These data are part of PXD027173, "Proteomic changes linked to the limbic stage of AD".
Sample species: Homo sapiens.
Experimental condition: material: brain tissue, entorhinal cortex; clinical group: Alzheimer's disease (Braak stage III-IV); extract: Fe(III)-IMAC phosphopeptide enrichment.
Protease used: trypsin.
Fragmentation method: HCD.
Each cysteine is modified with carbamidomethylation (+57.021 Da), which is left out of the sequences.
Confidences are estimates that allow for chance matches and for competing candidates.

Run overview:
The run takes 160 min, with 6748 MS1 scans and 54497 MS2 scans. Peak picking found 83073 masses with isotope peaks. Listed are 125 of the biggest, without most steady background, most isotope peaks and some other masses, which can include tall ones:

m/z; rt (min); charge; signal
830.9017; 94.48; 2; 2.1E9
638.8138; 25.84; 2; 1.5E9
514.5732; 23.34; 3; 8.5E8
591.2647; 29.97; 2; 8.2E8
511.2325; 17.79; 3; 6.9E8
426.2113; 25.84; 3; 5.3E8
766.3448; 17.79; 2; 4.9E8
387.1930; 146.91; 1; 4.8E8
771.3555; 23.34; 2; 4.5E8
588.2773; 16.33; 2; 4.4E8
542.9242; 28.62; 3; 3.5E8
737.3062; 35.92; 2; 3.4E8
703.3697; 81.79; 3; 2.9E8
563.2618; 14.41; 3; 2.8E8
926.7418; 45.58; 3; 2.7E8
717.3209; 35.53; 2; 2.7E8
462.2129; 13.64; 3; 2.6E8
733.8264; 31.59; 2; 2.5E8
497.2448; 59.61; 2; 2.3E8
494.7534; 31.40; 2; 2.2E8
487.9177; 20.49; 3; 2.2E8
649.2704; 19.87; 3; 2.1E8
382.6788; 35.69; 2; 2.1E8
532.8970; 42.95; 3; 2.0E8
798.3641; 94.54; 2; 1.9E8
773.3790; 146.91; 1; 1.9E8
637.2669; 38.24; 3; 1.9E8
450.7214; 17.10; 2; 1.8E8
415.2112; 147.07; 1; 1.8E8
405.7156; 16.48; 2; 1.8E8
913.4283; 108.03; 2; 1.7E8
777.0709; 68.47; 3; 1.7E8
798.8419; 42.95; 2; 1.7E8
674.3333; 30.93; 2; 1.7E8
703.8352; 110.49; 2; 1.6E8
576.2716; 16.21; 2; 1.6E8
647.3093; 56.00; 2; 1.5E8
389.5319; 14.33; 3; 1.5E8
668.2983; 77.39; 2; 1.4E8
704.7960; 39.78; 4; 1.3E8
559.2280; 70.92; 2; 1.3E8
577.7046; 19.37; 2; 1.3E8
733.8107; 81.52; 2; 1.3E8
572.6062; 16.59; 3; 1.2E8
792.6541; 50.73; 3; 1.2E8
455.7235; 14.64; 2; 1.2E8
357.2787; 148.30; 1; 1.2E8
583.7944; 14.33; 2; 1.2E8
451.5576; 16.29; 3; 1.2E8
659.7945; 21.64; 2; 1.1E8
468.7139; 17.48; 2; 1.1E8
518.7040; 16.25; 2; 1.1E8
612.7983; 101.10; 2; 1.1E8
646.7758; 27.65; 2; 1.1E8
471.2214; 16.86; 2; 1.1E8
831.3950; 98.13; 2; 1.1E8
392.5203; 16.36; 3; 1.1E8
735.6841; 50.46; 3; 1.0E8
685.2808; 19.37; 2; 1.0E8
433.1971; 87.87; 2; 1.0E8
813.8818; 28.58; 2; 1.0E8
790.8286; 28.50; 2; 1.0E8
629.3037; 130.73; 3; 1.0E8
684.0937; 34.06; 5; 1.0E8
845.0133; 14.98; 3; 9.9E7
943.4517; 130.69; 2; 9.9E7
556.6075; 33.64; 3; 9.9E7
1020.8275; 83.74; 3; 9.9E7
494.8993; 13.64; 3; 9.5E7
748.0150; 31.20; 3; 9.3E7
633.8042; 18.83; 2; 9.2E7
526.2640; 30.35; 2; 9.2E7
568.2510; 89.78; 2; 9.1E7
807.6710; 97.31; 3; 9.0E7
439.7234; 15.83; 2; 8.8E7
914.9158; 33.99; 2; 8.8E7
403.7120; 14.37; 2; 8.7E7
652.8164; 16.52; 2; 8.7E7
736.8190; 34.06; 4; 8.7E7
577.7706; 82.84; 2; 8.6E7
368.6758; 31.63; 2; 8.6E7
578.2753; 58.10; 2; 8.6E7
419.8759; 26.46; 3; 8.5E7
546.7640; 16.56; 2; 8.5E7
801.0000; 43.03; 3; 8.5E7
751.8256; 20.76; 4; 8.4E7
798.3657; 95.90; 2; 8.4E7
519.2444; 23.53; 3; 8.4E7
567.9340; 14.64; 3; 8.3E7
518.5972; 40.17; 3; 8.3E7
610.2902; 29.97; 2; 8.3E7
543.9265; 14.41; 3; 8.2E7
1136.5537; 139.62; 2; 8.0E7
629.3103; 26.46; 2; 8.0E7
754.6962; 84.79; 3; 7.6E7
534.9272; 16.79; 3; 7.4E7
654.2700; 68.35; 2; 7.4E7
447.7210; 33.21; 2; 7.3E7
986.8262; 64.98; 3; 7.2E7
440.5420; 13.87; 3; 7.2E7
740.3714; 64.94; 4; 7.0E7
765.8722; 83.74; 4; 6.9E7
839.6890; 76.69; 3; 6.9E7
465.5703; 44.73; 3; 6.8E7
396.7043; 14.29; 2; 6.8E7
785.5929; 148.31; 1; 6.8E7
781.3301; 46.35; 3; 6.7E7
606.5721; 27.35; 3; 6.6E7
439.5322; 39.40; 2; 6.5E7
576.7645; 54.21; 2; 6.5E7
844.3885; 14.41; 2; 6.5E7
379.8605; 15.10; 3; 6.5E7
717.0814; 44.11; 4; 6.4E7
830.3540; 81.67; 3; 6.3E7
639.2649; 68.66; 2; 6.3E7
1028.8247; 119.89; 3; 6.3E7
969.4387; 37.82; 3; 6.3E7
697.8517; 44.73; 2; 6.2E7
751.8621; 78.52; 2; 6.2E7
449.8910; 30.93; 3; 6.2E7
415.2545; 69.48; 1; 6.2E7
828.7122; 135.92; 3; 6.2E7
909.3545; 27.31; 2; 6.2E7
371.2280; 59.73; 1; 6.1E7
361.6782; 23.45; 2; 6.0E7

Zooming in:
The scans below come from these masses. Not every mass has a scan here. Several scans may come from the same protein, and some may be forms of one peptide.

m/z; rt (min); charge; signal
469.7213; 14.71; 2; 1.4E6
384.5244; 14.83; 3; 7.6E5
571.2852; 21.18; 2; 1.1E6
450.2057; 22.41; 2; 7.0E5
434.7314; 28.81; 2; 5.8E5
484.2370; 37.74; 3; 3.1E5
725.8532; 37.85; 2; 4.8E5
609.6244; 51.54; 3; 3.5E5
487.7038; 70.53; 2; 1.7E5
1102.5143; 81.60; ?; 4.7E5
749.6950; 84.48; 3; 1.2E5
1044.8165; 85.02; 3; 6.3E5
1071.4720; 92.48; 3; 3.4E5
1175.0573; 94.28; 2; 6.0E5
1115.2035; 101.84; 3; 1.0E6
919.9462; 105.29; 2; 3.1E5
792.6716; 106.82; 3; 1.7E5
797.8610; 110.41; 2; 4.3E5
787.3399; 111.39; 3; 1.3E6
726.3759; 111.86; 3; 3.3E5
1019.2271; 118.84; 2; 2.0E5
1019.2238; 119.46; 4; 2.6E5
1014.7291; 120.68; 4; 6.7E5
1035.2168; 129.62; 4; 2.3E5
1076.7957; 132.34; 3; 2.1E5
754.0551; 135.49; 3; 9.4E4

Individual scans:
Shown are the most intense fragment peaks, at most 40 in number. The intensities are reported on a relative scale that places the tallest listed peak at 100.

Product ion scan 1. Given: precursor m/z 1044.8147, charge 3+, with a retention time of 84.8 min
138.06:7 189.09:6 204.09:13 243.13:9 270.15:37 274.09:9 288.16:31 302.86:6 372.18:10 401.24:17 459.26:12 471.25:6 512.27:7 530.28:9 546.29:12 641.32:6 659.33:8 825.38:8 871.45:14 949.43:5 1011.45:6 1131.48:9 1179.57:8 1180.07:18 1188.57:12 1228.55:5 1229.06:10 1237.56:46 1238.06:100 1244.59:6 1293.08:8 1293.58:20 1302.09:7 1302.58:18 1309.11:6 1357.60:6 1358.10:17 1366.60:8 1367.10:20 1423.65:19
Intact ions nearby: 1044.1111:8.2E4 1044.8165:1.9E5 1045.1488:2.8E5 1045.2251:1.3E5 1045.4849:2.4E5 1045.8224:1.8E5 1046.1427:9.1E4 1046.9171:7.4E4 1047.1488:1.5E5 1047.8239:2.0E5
Marked peaks: y4 = 459.26, y5 = 546.29, y8 = 871.45, y22^2+ = 1237.56, y23^2+ = 1302.09, y24^2+ = 1366.60, b2 = 189.09, b3 = 288.16, b4 = 401.24, b5 = 530.28, b6 = 659.33, y22-H3PO4^2+ = 1188.57, y22-H2O^2+ = 1228.55, y22-NH3^2+ = 1229.06, y23-H2O^2+ = 1293.08, y23-NH3^2+ = 1293.58, y24-NH3^2+ = 1358.10, b3-H2O = 270.15, b5-H2O = 512.27, b6-H2O = 641.32, int. LE = 243.13, int. LEE = 372.18, int. VLEE = 471.25, y22^2+ M+1 = 1238.06, y23^2+ M+1 = 1302.58, y24^2+ M+1 = 1367.10
Candidate: STVLEEPVQEDATQETHISS(ph)PVESPSQK (60%); STVLEEPVQEDATQETHIS(ph)SPVESPSQK (25%)
Positional isomers that this scan does not fully resolve.
Protein: Ankyrin repeat and sterile alpha motif domain-containing protein 1B (ANKS1B, Q7Z6G8)

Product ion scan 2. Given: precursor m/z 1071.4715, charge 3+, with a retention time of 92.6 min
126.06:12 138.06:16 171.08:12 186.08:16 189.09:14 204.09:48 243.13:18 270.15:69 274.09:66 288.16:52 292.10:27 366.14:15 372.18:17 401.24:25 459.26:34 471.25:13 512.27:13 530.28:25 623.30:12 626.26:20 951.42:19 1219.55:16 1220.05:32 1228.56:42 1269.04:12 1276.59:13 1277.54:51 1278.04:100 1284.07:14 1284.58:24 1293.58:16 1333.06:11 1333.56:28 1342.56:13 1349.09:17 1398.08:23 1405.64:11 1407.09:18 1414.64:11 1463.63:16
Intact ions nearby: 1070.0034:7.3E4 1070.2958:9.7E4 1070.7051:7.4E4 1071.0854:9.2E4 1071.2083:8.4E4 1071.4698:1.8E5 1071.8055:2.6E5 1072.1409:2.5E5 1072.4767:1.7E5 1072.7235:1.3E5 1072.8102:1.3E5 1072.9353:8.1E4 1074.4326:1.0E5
Marked peaks: y4 = 459.26, y5 = 626.26, y8 = 951.42, y22^2+ = 1277.54, b2 = 189.09, b3 = 288.16, b4 = 401.24, b5 = 530.28, y22-H3PO4^2+ = 1228.56, y22-NH3^2+ = 1269.04, y23-H2O^2+ = 1333.06, y23-NH3^2+ = 1333.56, y24-NH3^2+ = 1398.08, b2-H2O = 171.08, b3-H2O = 270.15, b5-H2O = 512.27, int. LE = 243.13, int. LEE = 372.18, int. VLEE = 471.25, y22^2+ M+1 = 1278.04
Candidate: STVLEEPVQEDATQETHISS(ph)PVES(ph)PSQK (50%); STVLEEPVQEDATQETHIS(ph)SPVES(ph)PSQK (30%)
Positional isomers that this scan does not fully resolve.
Protein: Ankyrin repeat and sterile alpha motif domain-containing protein 1B (ANKS1B, Q7Z6G8), if the peptide is right

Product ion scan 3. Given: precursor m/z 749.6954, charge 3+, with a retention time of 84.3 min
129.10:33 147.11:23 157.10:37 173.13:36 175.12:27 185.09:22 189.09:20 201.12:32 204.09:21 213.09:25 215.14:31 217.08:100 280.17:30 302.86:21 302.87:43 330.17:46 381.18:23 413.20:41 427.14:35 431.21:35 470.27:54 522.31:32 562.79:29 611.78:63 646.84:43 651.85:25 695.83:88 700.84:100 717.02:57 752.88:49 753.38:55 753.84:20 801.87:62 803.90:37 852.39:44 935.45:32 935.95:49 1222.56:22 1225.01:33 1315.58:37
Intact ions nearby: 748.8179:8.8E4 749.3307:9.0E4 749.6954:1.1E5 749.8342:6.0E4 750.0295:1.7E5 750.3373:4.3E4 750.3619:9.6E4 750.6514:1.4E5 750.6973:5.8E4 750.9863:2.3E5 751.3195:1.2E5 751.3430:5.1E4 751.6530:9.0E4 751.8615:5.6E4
Marked peaks: y1 = 175.12, y4 = 522.31, y10 = 1222.56, y10^2+ = 611.78, y12^2+ = 695.83, y14^2+ = 801.87, y15^2+ = 852.39, b2 = 217.08, b3 = 330.17, b4 = 431.21, y10-H3PO4^2+ = 562.79, y12-H3PO4^2+ = 646.84, y14-H3PO4^2+ = 752.88, b4-H2O = 413.20, a2 = 189.09, int. PD-CO = 185.09, int. PD = 213.09, int. LT = 215.14, int. PDPA = 381.18, y14-H3PO4^2+ M+1 = 753.38
Candidate: SELTLTPDPAPPMAHS(ph)PLHR (90%)
Protein: Sphingosine kinase 2 (SPHK2, Q9NRA0)

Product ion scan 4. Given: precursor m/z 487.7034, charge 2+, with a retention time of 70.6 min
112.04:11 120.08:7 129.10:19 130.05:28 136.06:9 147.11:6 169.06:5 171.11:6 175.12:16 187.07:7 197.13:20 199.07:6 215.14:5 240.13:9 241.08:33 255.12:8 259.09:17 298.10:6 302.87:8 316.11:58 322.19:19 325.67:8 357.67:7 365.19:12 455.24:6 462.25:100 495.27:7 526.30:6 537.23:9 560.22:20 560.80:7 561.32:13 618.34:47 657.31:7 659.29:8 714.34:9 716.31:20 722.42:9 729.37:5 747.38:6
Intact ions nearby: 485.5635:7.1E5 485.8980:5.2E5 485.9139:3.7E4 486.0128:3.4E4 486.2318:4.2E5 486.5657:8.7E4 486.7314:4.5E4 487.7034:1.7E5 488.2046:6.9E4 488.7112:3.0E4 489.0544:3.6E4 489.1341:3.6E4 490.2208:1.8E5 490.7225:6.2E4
Marked peaks: y1 = 175.12, y2 = 322.19, y4 = 560.22, y5 = 659.29, y6 = 716.31, b1 = 130.05, b2 = 259.09, b3 = 316.11, y4-H3PO4 = 462.25, y5-H3PO4 = 561.32, y6-H3PO4 = 618.34, y7-H3PO4 = 747.38, b2-H2O = 241.08, b3-H2O = 298.10, int. EG-H2O = 169.06, int. EG = 187.07, immonium F = 120.08
Candidate: (ac)-SEGVGT(ph)FR (99%)
Protein: Retinaldehyde-binding protein 1 (RLBP1, P12271)

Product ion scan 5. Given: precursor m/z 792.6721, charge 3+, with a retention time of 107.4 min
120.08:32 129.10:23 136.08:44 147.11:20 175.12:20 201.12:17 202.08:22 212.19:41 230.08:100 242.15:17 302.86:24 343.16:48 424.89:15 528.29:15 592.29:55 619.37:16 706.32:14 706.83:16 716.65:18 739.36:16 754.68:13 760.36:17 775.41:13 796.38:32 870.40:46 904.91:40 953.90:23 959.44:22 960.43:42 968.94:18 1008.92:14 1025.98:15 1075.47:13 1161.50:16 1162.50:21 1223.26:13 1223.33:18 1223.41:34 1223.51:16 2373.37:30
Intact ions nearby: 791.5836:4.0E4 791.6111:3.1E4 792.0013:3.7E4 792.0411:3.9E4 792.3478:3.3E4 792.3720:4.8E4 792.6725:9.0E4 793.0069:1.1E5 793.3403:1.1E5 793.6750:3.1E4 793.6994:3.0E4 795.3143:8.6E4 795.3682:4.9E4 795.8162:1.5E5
Marked peaks: y1 = 175.12, y6 = 592.29, y7 = 739.36, y8 = 796.38, y9 = 959.44, y11 = 1161.50, y13^2+ = 706.32, b2 = 230.08, b3 = 343.16, y6-CH4SO = 528.29, y18-NH3^2+ = 1008.92, a2 = 202.08, int. IS = 201.12, int. LQ = 242.15, immonium F = 120.08, immonium Y = 136.08, y13^2+ M+1 = 706.83, y11 M+1 = 1162.50
Candidate: NDLQS(ph)PTEHISDYGFGGVM(ox)GR (80%); NDLQSPT(ph)EHISDYGFGGVM(ox)GR (5%)
Positional isomers that this scan does not fully resolve.
Protein: SLIT-ROBO Rho GTPase-activating protein 3 (SRGAP3, O43295)

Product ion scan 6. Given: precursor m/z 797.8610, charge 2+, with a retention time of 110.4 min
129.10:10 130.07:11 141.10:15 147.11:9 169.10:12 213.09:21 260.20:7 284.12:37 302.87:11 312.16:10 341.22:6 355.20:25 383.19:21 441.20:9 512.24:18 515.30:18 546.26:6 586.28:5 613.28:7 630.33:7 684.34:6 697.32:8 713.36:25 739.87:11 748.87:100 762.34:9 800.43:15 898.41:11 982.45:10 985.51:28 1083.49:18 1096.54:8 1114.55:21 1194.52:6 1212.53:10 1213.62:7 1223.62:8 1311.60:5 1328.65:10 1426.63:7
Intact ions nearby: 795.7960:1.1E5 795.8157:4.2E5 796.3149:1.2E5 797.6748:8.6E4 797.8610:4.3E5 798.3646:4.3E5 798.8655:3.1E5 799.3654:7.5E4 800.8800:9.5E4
Marked peaks: y1 = 147.11, y2 = 260.20, y4 = 613.28, y7 = 898.41, y9 = 1083.49, y10 = 1212.53, y11 = 1311.60, y12 = 1426.63, y13^2+ = 762.34, b2 = 169.10, b3 = 284.12, b4 = 383.19, b5 = 512.24, b7 = 697.32, b10 = 982.45, y1-H2O = 129.10, y4-H3PO4 = 515.30, y5-H3PO4 = 630.33, y7-H3PO4 = 800.43, y7-NH3^2+ = 441.20, y9-H3PO4 = 985.51, y10-H3PO4 = 1114.55, y10-H2O = 1194.52, y11-H3PO4 = 1213.62, y12-H3PO4 = 1328.65, y13-H3PO4^2+ = 713.36, a2 = 141.10, a4 = 355.20, precursor-H3PO4^2+ = 748.87, int. PD = 213.09, int. PDV = 312.16
Candidate: APDVEGQGLDWS(ph)LK (99%)
Protein: Neuroblast differentiation-associated protein AHNAK (AHNAK, Q09666)

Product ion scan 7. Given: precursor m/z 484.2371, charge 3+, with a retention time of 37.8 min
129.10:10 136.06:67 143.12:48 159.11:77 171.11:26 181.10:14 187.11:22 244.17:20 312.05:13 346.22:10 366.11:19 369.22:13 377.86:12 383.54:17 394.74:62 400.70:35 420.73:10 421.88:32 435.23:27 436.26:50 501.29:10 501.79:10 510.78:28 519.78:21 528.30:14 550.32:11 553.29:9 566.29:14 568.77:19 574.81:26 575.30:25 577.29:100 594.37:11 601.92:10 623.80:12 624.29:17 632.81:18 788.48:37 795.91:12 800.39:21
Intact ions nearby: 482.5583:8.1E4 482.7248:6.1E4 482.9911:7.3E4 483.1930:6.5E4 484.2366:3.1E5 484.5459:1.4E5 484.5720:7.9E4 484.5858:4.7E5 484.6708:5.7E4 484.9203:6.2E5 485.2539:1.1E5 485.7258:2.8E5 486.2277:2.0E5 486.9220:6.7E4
Marked peaks: y2 = 244.17, y9^2+ = 568.77, y10^2+ = 632.81, b2 = 187.11, y1-H2O = 129.10, y7-H3PO4^2+ = 420.73, y9-H3PO4^2+ = 519.78, y10-H2O^2+ = 623.80, y10-NH3^2+ = 624.29, a2 = 159.11, int. PTS(ph) = 366.11
Candidate: SVQPTS(ph)EERIPK (85%)
Protein: Septin-9 (SEPTIN9, Q9UHD8)

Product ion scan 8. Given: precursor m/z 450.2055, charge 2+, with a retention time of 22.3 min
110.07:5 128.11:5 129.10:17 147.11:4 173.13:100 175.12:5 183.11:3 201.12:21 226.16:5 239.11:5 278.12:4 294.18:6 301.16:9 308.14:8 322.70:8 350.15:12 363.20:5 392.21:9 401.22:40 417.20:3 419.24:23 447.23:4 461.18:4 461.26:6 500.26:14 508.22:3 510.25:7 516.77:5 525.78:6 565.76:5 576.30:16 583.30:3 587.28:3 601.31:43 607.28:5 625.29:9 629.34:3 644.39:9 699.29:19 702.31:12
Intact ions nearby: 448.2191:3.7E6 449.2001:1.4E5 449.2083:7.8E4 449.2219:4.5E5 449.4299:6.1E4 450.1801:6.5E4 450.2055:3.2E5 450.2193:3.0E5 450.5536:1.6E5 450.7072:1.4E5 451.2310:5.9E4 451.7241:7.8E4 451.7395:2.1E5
Marked peaks: y1 = 147.11, y2 = 294.18, y3 = 461.18, y5 = 699.29, y5^2+ = 350.15, b2 = 201.12, y1-H2O = 129.10, y3-H3PO4 = 363.20, y4-H3PO4 = 500.26, y5-H3PO4 = 601.31, y5-H3PO4^2+ = 301.16, b2-H2O = 183.11, a2 = 173.13, precursor-H3PO4^2+ = 401.22, int. TH = 239.11, immonium H = 110.07
Candidate: SITHS(ph)FK (85%); SLTHS(ph)FK (10%)
Mass alone cannot separate the I and L versions.
Protein: Phytanoyl-CoA dioxygenase domain-containing protein 1 (PHYHD1, Q5SRE7) (or a close relative)

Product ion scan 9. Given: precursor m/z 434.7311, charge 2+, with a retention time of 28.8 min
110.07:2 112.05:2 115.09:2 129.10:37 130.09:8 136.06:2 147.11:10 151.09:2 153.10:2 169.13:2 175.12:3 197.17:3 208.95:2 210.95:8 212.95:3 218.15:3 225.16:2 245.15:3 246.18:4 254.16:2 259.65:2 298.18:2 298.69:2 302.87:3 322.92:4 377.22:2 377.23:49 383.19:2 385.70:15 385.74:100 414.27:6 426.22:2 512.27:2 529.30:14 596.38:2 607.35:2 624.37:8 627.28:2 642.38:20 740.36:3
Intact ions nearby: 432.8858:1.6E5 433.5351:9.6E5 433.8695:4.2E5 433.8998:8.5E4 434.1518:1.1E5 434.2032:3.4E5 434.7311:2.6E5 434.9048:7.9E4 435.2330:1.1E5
Marked peaks: y1 = 147.11, y2 = 246.18, y5 = 627.28, y6 = 740.36, y1-H2O = 129.10, y1-NH3 = 130.09, y4-H3PO4 = 414.27, y5-H3PO4 = 529.30, y6-H3PO4 = 642.38, b2-NH3 = 225.16, b6-H3PO4 = 624.37, precursor-H3PO4^2+ = 385.74, precursor-NH3^2+ = 426.22
Candidate: KLDVS(ph)VK (99%)
Protein: Extended synaptotagmin-1 (ESYT1, Q9BSJ8)

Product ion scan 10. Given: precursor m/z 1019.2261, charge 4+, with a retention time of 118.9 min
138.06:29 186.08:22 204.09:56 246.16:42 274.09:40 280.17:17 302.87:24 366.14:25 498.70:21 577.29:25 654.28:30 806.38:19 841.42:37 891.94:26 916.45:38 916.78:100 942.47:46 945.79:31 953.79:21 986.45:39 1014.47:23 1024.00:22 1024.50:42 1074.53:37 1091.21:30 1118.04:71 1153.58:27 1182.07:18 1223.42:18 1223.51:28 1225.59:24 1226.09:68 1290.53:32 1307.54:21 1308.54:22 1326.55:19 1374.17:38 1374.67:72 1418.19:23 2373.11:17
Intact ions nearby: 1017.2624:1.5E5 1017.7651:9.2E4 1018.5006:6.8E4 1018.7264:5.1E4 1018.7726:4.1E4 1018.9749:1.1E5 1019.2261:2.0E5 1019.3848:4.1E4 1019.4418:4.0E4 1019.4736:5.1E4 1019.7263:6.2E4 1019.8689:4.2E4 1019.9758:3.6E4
Marked peaks: y2 = 246.16, y7 = 806.38, y10 = 1153.58, y10^2+ = 577.29, y16^2+ = 841.42, y17^2+ = 891.94, y18^2+ = 942.47, y19^2+ = 1024.00, y20^2+ = 1074.53, y21^2+ = 1118.04, y22^2+ = 1182.07, y23^2+ = 1225.59, y26^2+ = 1374.17, y26^3+ = 916.45, b12-H2O = 1307.54, b12-H2O^2+ = 654.28, precursor-NH3^4+ = 1014.47, y26^3+ M+1 = 916.78, y19^2+ M+1 = 1024.50, y23^2+ M+1 = 1226.09, b12-H2O M+1 = 1308.54, y26^2+ M+1 = 1374.67
Candidate: EPSGNHT(ph)PPQLSPSLSQSTYTTGGSLDVPHIIM(ox)QGDAR as its M+2 isotope (55%); EPS(ph)GNHTPPQLSPSLSQSTYTTGGSLDVPHIIM(ox)QGDAR as its M+2 isotope (10%); EPSGN(deam)HT(ph)PPQLSPSLSQSTYTTGGSLDVPHIIM(ox)QGDAR as its M+1 isotope (10%); EPSGNHTPPQLS(ph)PSLSQSTYTTGGSLDVPHIIM(ox)QGDAR as its M+2 isotope (10%)
Protein: Ankyrin repeat and sterile alpha motif domain-containing protein 1B (ANKS1B, Q7Z6G8)

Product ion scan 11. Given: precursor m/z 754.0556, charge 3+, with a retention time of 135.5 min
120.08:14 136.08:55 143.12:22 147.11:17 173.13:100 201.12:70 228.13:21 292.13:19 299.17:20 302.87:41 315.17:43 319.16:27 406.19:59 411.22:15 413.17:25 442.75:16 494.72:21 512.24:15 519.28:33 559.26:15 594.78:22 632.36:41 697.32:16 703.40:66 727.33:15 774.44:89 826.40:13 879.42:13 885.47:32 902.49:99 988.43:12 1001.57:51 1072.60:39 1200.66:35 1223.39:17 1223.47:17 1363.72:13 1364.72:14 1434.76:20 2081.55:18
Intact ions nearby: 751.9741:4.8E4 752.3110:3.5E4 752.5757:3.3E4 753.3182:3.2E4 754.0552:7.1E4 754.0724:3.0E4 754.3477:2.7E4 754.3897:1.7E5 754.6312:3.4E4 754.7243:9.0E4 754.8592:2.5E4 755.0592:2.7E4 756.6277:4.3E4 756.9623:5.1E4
Marked peaks: y1 = 147.11, y3 = 319.16, y4 = 406.19, y5 = 519.28, y6 = 632.36, y7 = 703.40, y8 = 774.44, y9 = 902.49, y10 = 1001.57, y11 = 1072.60, y13 = 1200.66, y14 = 1363.72, y15 = 1434.76, b2 = 201.12, b3 = 315.17, b7 = 727.33, b8 = 826.40, y9-NH3 = 885.47, y9-H2O^2+ = 442.75, b9-H2O = 879.42, a2 = 173.13, int. IN = 228.13, int. AYG = 292.13, int. AVQ = 299.17, int. PDEA = 413.17, int. PDEAV = 512.24, immonium Y = 136.08, y14 M+1 = 1364.72
Candidate: SINPDEAVAYGAAVQAAILSGDK (99%)
Protein: Heat shock cognate 71 kDa protein (HSPA8, P11142)

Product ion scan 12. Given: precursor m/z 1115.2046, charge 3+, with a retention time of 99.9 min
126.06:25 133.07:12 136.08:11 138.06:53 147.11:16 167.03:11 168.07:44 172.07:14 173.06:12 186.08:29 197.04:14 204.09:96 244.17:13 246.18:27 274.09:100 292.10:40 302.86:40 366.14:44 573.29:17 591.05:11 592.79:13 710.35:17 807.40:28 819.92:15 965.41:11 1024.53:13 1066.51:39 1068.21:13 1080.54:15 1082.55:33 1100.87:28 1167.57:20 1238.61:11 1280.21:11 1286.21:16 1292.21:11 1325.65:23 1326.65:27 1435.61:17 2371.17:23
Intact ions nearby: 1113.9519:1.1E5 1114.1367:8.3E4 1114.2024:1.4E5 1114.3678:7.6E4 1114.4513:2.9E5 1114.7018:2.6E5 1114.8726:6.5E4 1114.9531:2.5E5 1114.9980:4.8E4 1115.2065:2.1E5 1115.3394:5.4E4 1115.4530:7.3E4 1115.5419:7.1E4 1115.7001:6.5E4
Marked peaks: y1 = 147.11, y11 = 1080.54, y12 = 1167.57, y13 = 1238.61, y14 = 1325.65, b16 = 1435.61, b9-H3PO4 = 710.35, b10-H3PO4 = 807.40, b25-H3PO4^2+ = 1082.55, y14 M+1 = 1326.65
Candidate: LPSGSGAAS(ph)PTGSAVDIRAGAISASGPELQGAGHSK as its M+2 isotope (40%); LPS(ph)GSGAASPTGSAVDIRAGAISASGPELQGAGHSK as its M+2 isotope (5%); LPSGS(ph)GAASPTGSAVDIRAGAISASGPELQGAGHSK as its M+2 isotope (5%)
Positional isomers that this scan does not fully resolve.
Protein: Neuroblast differentiation-associated protein AHNAK (AHNAK, Q09666), if the peptide is right

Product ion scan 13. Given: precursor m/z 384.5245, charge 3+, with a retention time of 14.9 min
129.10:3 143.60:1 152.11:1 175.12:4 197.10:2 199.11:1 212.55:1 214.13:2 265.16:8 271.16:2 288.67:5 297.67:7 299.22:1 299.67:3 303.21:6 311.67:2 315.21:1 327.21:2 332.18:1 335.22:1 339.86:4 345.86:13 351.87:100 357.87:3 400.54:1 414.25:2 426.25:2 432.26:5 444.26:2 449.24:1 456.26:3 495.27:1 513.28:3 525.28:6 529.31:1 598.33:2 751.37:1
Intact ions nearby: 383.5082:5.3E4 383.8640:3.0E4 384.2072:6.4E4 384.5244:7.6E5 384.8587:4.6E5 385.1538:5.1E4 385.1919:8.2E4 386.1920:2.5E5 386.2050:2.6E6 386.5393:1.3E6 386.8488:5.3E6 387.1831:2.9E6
Marked peaks: y1 = 175.12, y2 = 303.21, y2^2+ = 152.11, y3 = 432.26, y4 = 529.31, y4^2+ = 265.16, b2 = 214.13, b3 = 327.21, b4 = 456.26, y2-NH3^2+ = 143.60, y3-H2O = 414.25, y5-H3PO4 = 598.33, y5-H3PO4^2+ = 299.67, b2-NH3 = 197.10, b5-H3PO4 = 525.28, b6-H3PO4^2+ = 311.67, b7-H3PO4 = 751.37, a3 = 299.22, precursor-H3PO4^3+ = 351.87
Candidate: GRIES(ph)PEKR (99%)
Protein: SLIT-ROBO Rho GTPase-activating protein 3 (SRGAP3, O43295)

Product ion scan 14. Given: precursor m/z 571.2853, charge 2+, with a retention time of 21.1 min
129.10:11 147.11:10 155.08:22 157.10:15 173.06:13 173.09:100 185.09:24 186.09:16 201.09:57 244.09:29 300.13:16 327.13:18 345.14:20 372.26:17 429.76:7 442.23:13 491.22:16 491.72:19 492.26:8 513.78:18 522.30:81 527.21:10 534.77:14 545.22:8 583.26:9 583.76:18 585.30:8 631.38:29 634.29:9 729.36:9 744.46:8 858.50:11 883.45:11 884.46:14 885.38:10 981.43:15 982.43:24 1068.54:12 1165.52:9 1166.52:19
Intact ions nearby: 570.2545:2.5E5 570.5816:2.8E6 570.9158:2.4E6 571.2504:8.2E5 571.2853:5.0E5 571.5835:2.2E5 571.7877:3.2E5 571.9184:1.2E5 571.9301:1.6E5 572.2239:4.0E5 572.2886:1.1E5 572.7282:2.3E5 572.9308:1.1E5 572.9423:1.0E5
Marked peaks: y1 = 147.11, y6 = 729.36, b2 = 186.09, b3 = 300.13, y1-H2O = 129.10, y6-H3PO4 = 631.38, y7-H3PO4 = 744.46, y8-H3PO4 = 858.50, y8-H3PO4^2+ = 429.76, precursor-H3PO4^2+ = 522.30
Candidate: ANNLSSLS(ph)KK (35%); ANNLS(ph)SLSKK (30%); ANNLSS(ph)LSKK (25%)
Positional isomers that this scan does not fully resolve.
Protein: Vesicle-trafficking protein SEC22b (SEC22B, O75396)

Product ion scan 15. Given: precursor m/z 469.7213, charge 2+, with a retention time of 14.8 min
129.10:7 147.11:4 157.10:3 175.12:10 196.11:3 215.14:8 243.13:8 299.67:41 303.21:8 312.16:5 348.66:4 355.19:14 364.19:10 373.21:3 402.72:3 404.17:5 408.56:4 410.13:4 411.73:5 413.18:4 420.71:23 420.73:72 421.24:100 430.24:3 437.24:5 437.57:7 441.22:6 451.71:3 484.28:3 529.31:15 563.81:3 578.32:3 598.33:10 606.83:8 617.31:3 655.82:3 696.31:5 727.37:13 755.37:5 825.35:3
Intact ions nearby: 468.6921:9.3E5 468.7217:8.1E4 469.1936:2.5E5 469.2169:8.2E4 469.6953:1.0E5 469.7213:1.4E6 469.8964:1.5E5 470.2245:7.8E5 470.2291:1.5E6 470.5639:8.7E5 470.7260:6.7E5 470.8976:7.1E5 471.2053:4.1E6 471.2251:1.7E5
Relative to scan 13, the neutral mass is about 213.12 Da lighter. The peaks in common include scan 13's y1, y2 and y4. Shifted by that mass: that scan's b4 to 243.13 (b2 here).
Marked peaks: y1 = 175.12, y2 = 303.21, y4 = 529.31, y5 = 696.31, y5^2+ = 348.66, y6 = 825.35, y6^2+ = 413.18, b2 = 243.13, b3 = 410.13, y5-H3PO4 = 598.33, y5-H3PO4^2+ = 299.67, y6-H3PO4 = 727.37, y6-H3PO4^2+ = 364.19, y6-H2O^2+ = 404.17, b3-H3PO4 = 312.16, a2 = 215.14, precursor-H3PO4^2+ = 420.73
Candidate: IES(ph)PEKR (99%)
Protein: SLIT-ROBO Rho GTPase-activating protein 3 (SRGAP3, O43295)

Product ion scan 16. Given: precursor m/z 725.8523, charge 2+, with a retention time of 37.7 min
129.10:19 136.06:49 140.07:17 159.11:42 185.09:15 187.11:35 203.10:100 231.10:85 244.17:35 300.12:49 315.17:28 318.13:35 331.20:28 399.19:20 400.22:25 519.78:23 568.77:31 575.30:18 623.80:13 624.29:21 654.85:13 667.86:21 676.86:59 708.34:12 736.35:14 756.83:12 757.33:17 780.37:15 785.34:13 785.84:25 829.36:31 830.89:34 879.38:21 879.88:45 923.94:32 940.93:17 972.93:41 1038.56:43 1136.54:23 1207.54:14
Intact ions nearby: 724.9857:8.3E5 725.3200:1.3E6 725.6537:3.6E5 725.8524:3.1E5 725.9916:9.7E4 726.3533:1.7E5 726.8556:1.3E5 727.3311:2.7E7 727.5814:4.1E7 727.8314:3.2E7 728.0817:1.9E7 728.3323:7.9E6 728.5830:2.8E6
Same neutral mass as scan 7, at another charge and at about the same time. The peaks in common include scan 7's b2, y2 and y9^2+.
Marked peaks: y2 = 244.17, y9 = 1136.54, y9^2+ = 568.77, b2 = 187.11, b3 = 315.17, b10 = 1207.54, y1-H2O = 129.10, y9-H3PO4 = 1038.56, y9-H3PO4^2+ = 519.78, y10-H2O^2+ = 623.80, y10-NH3^2+ = 624.29, a2 = 159.11, precursor-H3PO4^2+ = 676.86
Candidate: SVQPTS(ph)EERIPK (65%); SVQPT(ph)SEERIPK (25%)
Positional isomers that this scan does not fully resolve.
Protein: Septin-9 (SEPTIN9, Q9UHD8)

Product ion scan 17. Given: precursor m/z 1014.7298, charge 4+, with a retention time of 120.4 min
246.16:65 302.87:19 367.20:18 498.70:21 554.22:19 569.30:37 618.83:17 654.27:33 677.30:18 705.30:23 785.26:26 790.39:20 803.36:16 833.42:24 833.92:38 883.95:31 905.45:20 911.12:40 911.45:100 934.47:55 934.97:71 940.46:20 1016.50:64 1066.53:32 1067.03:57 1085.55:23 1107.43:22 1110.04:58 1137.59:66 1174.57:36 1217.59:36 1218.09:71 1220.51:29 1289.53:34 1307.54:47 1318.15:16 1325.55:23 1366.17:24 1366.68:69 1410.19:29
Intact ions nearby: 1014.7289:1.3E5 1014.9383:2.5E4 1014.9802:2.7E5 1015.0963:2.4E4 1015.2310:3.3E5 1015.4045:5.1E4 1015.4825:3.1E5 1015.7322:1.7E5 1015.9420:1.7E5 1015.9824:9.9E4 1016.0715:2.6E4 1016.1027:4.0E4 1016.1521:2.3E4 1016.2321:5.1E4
Marked peaks: y2 = 246.16, y6 = 677.30, y7 = 790.39, y10 = 1137.59, y10^2+ = 569.30, y11^2+ = 618.83, y16^2+ = 833.42, y17^2+ = 883.95, y18^2+ = 934.47, y20^2+ = 1066.53, y21^2+ = 1110.04, y23^2+ = 1217.59, y26^2+ = 1366.17, y26^3+ = 911.12, b12 = 1325.55, b7-H3PO4 = 705.30, b7-H2O = 785.26, b10-H2O = 1107.43, b10-H2O^2+ = 554.22, b11-H2O = 1220.51, b12-H2O = 1307.54, b12-H2O^2+ = 654.27, y16^2+ M+1 = 833.92, y26^3+ M+1 = 911.45, y18^2+ M+1 = 934.97, y20^2+ M+1 = 1067.03, y23^2+ M+1 = 1218.09, y26^2+ M+1 = 1366.68
Candidate: EPSGNHT(ph)PPQLSPSLSQSTYTTGGSLDVPHIIMQGDAR (45%); EPS(ph)GNHTPPQLSPSLSQSTYTTGGSLDVPHIIMQGDAR (45%)
Positional isomers that this scan does not fully resolve.
Protein: Ankyrin repeat and sterile alpha motif domain-containing protein 1B (ANKS1B, Q7Z6G8)

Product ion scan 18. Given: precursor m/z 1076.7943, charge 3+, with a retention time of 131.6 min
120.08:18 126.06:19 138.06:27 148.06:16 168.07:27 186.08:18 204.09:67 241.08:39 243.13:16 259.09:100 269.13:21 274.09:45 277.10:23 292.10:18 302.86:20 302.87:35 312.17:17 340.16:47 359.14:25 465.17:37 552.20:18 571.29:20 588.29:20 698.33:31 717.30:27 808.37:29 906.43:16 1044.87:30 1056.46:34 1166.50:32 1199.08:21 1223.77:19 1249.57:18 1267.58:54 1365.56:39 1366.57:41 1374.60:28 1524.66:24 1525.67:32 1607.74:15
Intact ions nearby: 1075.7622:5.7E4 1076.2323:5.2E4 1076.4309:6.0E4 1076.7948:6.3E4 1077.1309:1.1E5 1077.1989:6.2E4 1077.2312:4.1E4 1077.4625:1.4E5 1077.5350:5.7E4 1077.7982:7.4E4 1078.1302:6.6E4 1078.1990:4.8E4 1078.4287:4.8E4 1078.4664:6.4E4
Marked peaks: y1 = 148.06, y2 = 277.10, y5 = 588.29, y14 = 1365.56, b8 = 808.37, b12 = 1166.50, b16 = 1524.66, y2-H2O = 259.09, y14-H3PO4 = 1267.58, int. PGGG = 269.13, int. PGGGA = 340.16, int. PGGM(ox) = 359.14, immonium F = 120.08, y14 M+1 = 1366.57, b16 M+1 = 1525.67
Candidate: LYQSAGGMPGGM(ox)PGGFPGGGAPPSGGASS(ph)GPTIEE (30%); LYQSAGGMPGGM(ox)PGGFPGGGAPPSGGAS(ph)SGPTIEE (25%); LYQSAGGMPGGM(ox)PGGFPGGGAPPS(ph)GGASSGPTIEE (5%)
Positional isomers that this scan does not fully resolve.
Protein: Heat shock cognate 71 kDa protein (HSPA8, P11142), if the peptide is right

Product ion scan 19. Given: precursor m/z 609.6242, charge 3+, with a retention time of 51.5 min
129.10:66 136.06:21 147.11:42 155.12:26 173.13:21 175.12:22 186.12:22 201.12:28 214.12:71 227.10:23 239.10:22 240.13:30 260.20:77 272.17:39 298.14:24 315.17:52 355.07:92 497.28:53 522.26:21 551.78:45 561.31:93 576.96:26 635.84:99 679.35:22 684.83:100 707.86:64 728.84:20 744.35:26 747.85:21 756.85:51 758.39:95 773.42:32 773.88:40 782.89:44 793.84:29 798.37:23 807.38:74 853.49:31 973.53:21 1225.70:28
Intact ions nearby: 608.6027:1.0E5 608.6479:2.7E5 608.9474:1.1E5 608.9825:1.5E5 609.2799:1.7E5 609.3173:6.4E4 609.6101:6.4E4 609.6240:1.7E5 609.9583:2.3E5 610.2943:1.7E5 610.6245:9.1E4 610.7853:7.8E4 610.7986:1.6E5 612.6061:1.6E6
Marked peaks: y1 = 147.11, y2 = 260.20, y13^2+ = 684.83, y15^2+ = 756.85, y16^2+ = 807.38, b3 = 214.12, b4 = 315.17, y1-H2O = 129.10, y8-H3PO4 = 773.42, y10-H3PO4 = 973.53, y13-H3PO4^2+ = 635.84, y14-H3PO4^2+ = 679.35, y15-H3PO4^2+ = 707.86, y15-H2O^2+ = 747.85, y16-H3PO4^2+ = 758.39, y16-H2O^2+ = 798.37, a3 = 186.12, int. VT-CO = 173.13, int. VT = 201.12, int. PE = 227.10, int. PEA = 298.14
Candidate: GGVTGSPEASIS(ph)GSKGDLK (50%); GGVTGSPEASISGS(ph)KGDLK (30%); GGVTGSPEAS(ph)ISGSKGDLK (10%)
Positional isomers that this scan does not fully resolve.
Protein: Neuroblast differentiation-associated protein AHNAK (AHNAK, Q09666)

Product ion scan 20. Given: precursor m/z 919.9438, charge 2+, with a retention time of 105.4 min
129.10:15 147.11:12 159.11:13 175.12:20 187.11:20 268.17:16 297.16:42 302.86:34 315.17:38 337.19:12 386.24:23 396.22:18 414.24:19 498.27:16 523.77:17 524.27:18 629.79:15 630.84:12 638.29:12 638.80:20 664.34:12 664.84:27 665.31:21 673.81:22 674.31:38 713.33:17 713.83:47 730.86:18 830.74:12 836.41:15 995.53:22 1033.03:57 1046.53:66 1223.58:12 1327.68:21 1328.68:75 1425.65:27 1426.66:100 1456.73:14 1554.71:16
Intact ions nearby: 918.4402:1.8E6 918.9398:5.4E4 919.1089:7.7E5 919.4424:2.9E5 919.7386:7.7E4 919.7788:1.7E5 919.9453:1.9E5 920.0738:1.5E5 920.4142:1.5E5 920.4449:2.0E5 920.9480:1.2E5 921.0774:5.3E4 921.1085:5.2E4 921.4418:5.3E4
Marked peaks: y1 = 147.11, y13 = 1425.65, y13^2+ = 713.33, b2 = 187.11, b5 = 414.24, y1-H2O = 129.10, y4-H3PO4 = 386.24, y13-H3PO4 = 1327.68, y13-H3PO4^2+ = 664.34, b3-H2O = 268.17, b5-H2O = 396.22, a2 = 159.11
Candidate: VSVGAPDLSLEASEGS(ph)IK (45%); VSVGAPDLSLEAS(ph)EGSIK (15%)
Positional isomers that this scan does not fully resolve.
Protein: Neuroblast differentiation-associated protein AHNAK (AHNAK, Q09666), if the peptide is right

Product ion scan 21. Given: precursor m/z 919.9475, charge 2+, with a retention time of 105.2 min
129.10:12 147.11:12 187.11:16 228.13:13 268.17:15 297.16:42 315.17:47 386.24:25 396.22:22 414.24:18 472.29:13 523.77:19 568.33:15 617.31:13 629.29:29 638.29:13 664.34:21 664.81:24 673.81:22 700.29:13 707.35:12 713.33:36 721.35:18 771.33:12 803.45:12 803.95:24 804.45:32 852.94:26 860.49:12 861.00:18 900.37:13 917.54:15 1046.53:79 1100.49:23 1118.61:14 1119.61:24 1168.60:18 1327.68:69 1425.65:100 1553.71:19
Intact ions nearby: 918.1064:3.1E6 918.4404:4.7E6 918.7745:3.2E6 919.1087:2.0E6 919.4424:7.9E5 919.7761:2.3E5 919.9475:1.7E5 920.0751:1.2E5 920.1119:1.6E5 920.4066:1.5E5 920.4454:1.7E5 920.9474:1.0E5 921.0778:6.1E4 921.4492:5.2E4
Marked peaks: y1 = 147.11, y6 = 700.29, y7 = 771.33, y8 = 900.37, y10 = 1100.49, y12^2+ = 664.81, y13 = 1425.65, y13^2+ = 713.33, y15 = 1553.71, b2 = 187.11, b5 = 414.24, y1-H2O = 129.10, y4-H3PO4 = 386.24, y13-H3PO4 = 1327.68, y13-H3PO4^2+ = 664.34, b3-H2O = 268.17, b5-H2O = 396.22, int. VGA = 228.13, int. SVGA = 315.17
Candidate: VSVGAPDLSLEASEGS(ph)IK (90%); VSVGAPDLSLEAS(ph)EGSIK (10%)
Positional isomers that this scan does not fully resolve.
Protein: Neuroblast differentiation-associated protein AHNAK (AHNAK, Q09666)

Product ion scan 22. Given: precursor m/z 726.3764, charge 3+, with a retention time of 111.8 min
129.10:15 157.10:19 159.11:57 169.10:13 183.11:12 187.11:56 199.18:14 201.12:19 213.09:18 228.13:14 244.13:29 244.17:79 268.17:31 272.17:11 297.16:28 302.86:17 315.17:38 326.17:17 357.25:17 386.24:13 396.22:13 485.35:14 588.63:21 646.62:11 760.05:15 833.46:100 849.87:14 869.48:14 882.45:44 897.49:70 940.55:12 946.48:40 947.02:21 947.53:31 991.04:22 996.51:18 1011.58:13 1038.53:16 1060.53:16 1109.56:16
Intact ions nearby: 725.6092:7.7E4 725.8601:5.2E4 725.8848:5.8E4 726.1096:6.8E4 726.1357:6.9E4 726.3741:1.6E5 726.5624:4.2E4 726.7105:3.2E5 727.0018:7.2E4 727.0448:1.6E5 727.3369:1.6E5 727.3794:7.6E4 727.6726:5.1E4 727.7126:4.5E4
Compared with scan 21, the neutral mass is about 338.23 Da heavier. Shared peaks include that scan's b2. Moved by the same mass, divided by the ion's charge: scan 21's y1 to 485.35 (y4 here), y6 to 1038.53 (y9 here), y7 to 1109.56 (y10 here), y13^2+ to 882.45 (y16^2+ here).
Marked peaks: y2 = 244.17, y3 = 357.25, y4 = 485.35, y9 = 1038.53, y10 = 1109.56, y16^2+ = 882.45, y18^2+ = 946.48, b2 = 187.11, y1-H2O = 129.10, y9-H3PO4 = 940.55, y10-H3PO4 = 1011.58, y16-H3PO4^2+ = 833.46, y18-H3PO4^2+ = 897.49, y19-H3PO4^2+ = 947.02, b2-H2O = 169.10, b3-H2O = 268.17, b5-H2O = 396.22, a2 = 159.11, int. VG = 157.10, int. LS-H2O = 183.11, int. LS = 201.12, int. PD = 213.09, int. VGA = 228.13, int. SVG = 244.13, int. SVGA = 315.17, int. PDL = 326.17, y19-H3PO4^2+ M+1 = 947.53
Candidate: VSVGAPDLSLEASEGS(ph)IKLPK (70%); VSVGAPDLSLEAS(ph)EGSIKLPK (15%)
Positional isomers that this scan does not fully resolve.
Protein: Neuroblast differentiation-associated protein AHNAK (AHNAK, Q09666)

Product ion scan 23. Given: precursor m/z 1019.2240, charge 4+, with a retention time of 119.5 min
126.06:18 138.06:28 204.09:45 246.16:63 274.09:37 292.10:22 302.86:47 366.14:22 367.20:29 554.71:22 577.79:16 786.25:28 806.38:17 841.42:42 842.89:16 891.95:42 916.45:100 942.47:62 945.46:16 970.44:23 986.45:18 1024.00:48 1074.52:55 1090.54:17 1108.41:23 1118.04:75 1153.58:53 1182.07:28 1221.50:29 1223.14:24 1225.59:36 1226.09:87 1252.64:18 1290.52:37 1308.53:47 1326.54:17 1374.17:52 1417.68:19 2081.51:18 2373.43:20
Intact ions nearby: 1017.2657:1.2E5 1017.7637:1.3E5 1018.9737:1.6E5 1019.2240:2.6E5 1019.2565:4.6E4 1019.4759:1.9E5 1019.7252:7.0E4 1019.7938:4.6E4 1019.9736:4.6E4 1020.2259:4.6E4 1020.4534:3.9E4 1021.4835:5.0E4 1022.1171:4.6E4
Marked peaks: y2 = 246.16, y7 = 806.38, y10 = 1153.58, y11 = 1252.64, y16^2+ = 841.42, y17^2+ = 891.95, y18^2+ = 942.47, y19^2+ = 1024.00, y20^2+ = 1074.52, y21^2+ = 1118.04, y22^2+ = 1182.07, y23^2+ = 1225.59, y26^2+ = 1374.17, y26^3+ = 916.45, y27^2+ = 1417.68, y27^3+ = 945.46, y31^3+ = 1090.54, b12 = 1326.54, b7-H2O = 786.25, b10-H2O = 1108.41, b10-H2O^2+ = 554.71, b11-H2O = 1221.50, b12-H2O = 1308.53, y23^2+ M+1 = 1226.09
Candidate: EPSGN(deam)HT(ph)PPQLSPSLSQSTYTTGGSLDVPHIIM(ox)QGDAR as its M+1 isotope (80%); EPSGNHT(ph)PPQ(deam)LSPSLSQSTYTTGGSLDVPHIIM(ox)QGDAR as its M+1 isotope (10%)
Protein: Ankyrin repeat and sterile alpha motif domain-containing protein 1B (ANKS1B, Q7Z6G8)

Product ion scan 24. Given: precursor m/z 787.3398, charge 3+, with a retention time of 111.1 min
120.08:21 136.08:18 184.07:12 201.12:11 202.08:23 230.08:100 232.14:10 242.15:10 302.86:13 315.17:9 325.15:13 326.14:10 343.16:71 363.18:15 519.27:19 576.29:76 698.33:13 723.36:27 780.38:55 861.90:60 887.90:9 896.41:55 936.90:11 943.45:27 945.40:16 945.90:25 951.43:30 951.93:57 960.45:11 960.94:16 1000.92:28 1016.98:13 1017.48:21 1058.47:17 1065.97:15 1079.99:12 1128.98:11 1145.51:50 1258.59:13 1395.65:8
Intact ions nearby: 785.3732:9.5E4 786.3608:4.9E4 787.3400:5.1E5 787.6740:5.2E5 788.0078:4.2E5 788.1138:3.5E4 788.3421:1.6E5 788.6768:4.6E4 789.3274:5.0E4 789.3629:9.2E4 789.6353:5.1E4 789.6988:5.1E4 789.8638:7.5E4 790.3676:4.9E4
Marked peaks: y2 = 232.14, y3 = 363.18, y5 = 519.27, y6 = 576.29, y7 = 723.36, y8 = 780.38, y9 = 943.45, y10 = 1058.47, y11 = 1145.51, y12 = 1258.59, y13 = 1395.65, y13^2+ = 698.33, y16^2+ = 861.90, y17^2+ = 945.40, y19^2+ = 1065.97, b2 = 230.08, b3 = 343.16, y17-H3PO4^2+ = 896.41, y18-H3PO4^2+ = 960.45, y18-NH3^2+ = 1000.92, y19-H3PO4^2+ = 1016.98, b3-H2O = 325.15, b3-NH3 = 326.14, a2 = 202.08, a3 = 315.17, int. IS = 201.12, int. LQ = 242.15, immonium F = 120.08, immonium Y = 136.08, y17^2+ M+1 = 945.90, y18-H3PO4^2+ M+1 = 960.94, y19-H3PO4^2+ M+1 = 1017.48
Candidate: NDLQS(ph)PTEHISDYGFGGVMGR (99%)
Protein: SLIT-ROBO Rho GTPase-activating protein 3 (SRGAP3, O43295)

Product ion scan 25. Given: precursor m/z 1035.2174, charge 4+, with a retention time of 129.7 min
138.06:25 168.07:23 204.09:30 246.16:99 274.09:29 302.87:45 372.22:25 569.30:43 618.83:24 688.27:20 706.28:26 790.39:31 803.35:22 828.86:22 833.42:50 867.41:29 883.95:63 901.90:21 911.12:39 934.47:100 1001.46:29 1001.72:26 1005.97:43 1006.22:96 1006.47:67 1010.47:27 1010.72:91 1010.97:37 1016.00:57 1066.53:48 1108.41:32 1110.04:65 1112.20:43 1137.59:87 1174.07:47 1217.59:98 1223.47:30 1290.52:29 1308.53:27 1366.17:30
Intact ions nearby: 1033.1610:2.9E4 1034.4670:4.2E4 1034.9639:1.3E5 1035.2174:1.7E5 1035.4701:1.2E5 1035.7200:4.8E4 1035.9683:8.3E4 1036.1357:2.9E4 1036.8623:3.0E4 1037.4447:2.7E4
Marked peaks: y2 = 246.16, y7 = 790.39, y10 = 1137.59, y10^2+ = 569.30, y11^2+ = 618.83, y16^2+ = 833.42, y17^2+ = 883.95, y18^2+ = 934.47, y19^2+ = 1016.00, y20^2+ = 1066.53, y21^2+ = 1110.04, y22^2+ = 1174.07, y23^2+ = 1217.59, y26^2+ = 1366.17, y26^3+ = 911.12, b7-H3PO4 = 706.28, b10-H2O = 1108.41, b12-H3PO4 = 1308.53, b15-H3PO4^2+ = 803.35, precursor-H3PO4^4+ = 1010.47, precursor-H3PO4^4+ M+1 = 1010.72, precursor-H3PO4^4+ M+2 = 1010.97
Candidate: EPS(ph)GN(deam)HTPPQLS(ph)PSLSQSTYTTGGSLDVPHIIMQGDAR as its M+1 isotope (90%)
Protein: Ankyrin repeat and sterile alpha motif domain-containing protein 1B (ANKS1B, Q7Z6G8)

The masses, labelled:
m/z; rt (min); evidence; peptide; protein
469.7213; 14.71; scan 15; IES(ph)PEKR; SRGAP3
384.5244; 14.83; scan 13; GRIES(ph)PEKR; SRGAP3
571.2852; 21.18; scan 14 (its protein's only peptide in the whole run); ANNLSSLS(ph)KK (site uncertain); SEC22B (rests on one peptide)
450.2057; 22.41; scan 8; SITHS(ph)FK; PHYHD1 (or a close relative)
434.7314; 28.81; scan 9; KLDVS(ph)VK; ESYT1
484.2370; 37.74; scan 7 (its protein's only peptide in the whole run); SVQPTS(ph)EERIPK; SEPTIN9 (rests on one peptide)
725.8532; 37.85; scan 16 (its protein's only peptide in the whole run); SVQPTS(ph)EERIPK (site uncertain); SEPTIN9 (rests on one peptide)
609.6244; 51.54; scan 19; GGVTGSPEASIS(ph)GSKGDLK (site uncertain); AHNAK
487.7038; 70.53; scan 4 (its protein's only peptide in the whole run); (ac)-SEGVGT(ph)FR; RLBP1 (rests on one peptide)
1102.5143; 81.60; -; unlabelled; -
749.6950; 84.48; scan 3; SELTLTPDPAPPMAHS(ph)PLHR; SPHK2
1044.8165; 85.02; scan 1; STVLEEPVQEDATQETHISS(ph)PVESPSQK (site uncertain); ANKS1B
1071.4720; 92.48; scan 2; STVLEEPVQEDATQETHISS(ph)PVES(ph)PSQK (uncertain); ANKS1B, if the peptide is right
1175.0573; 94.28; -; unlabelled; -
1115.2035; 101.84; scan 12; LPSGSGAAS(ph)PTGSAVDIRAGAISASGPELQGAGHSK as its M+2 isotope (only a guess); AHNAK, if the peptide is right
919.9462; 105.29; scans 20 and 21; VSVGAPDLSLEASEGS(ph)IK (site uncertain); AHNAK
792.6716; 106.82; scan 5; NDLQS(ph)PTEHISDYGFGGVM(ox)GR (site uncertain); SRGAP3
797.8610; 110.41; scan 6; APDVEGQGLDWS(ph)LK; AHNAK
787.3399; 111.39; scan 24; NDLQS(ph)PTEHISDYGFGGVMGR; SRGAP3
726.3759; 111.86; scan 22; VSVGAPDLSLEASEGS(ph)IKLPK (site uncertain); AHNAK
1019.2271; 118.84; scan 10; EPSGNHT(ph)PPQLSPSLSQSTYTTGGSLDVPHIIM(ox)QGDAR as its M+2 isotope (modification uncertain); ANKS1B
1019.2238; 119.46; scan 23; EPSGN(deam)HT(ph)PPQLSPSLSQSTYTTGGSLDVPHIIM(ox)QGDAR as its M+1 isotope (uncertain); ANKS1B
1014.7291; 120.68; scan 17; EPSGNHT(ph)PPQLSPSLSQSTYTTGGSLDVPHIIMQGDAR (site uncertain); ANKS1B
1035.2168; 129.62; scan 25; EPS(ph)GN(deam)HTPPQLS(ph)PSLSQSTYTTGGSLDVPHIIMQGDAR as its M+1 isotope; ANKS1B
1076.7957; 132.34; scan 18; LYQSAGGMPGGM(ox)PGGFPGGGAPPSGGASS(ph)GPTIEE (only a guess); HSPA8, if the peptide is right
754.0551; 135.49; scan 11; SINPDEAVAYGAAVQAAILSGDK; HSPA8

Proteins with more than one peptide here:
- Scans 1, 10, 17, 23 and 25: 2 peptides of Ankyrin repeat and sterile alpha motif domain-containing protein 1B (ANKS1B, Q7Z6G8). These scans cover residues 291-318 and 963-1000 of its 1248 residues. Scan 2 may belong here too.
- Scans 5, 13, 15 and 24: 3 peptides of SLIT-ROBO Rho GTPase-activating protein 3 (SRGAP3, O43295). These scans cover residues 833-853 and 904-912 of its 1099 residues.
- Scans 6, 19, 21 and 22: 4 peptides of Neuroblast differentiation-associated protein AHNAK (AHNAK, Q09666). These scans cover residues 1112-1125, 5385-5405 and 5726-5744 of its 5890 residues. Scans 12 and 20 may belong here too.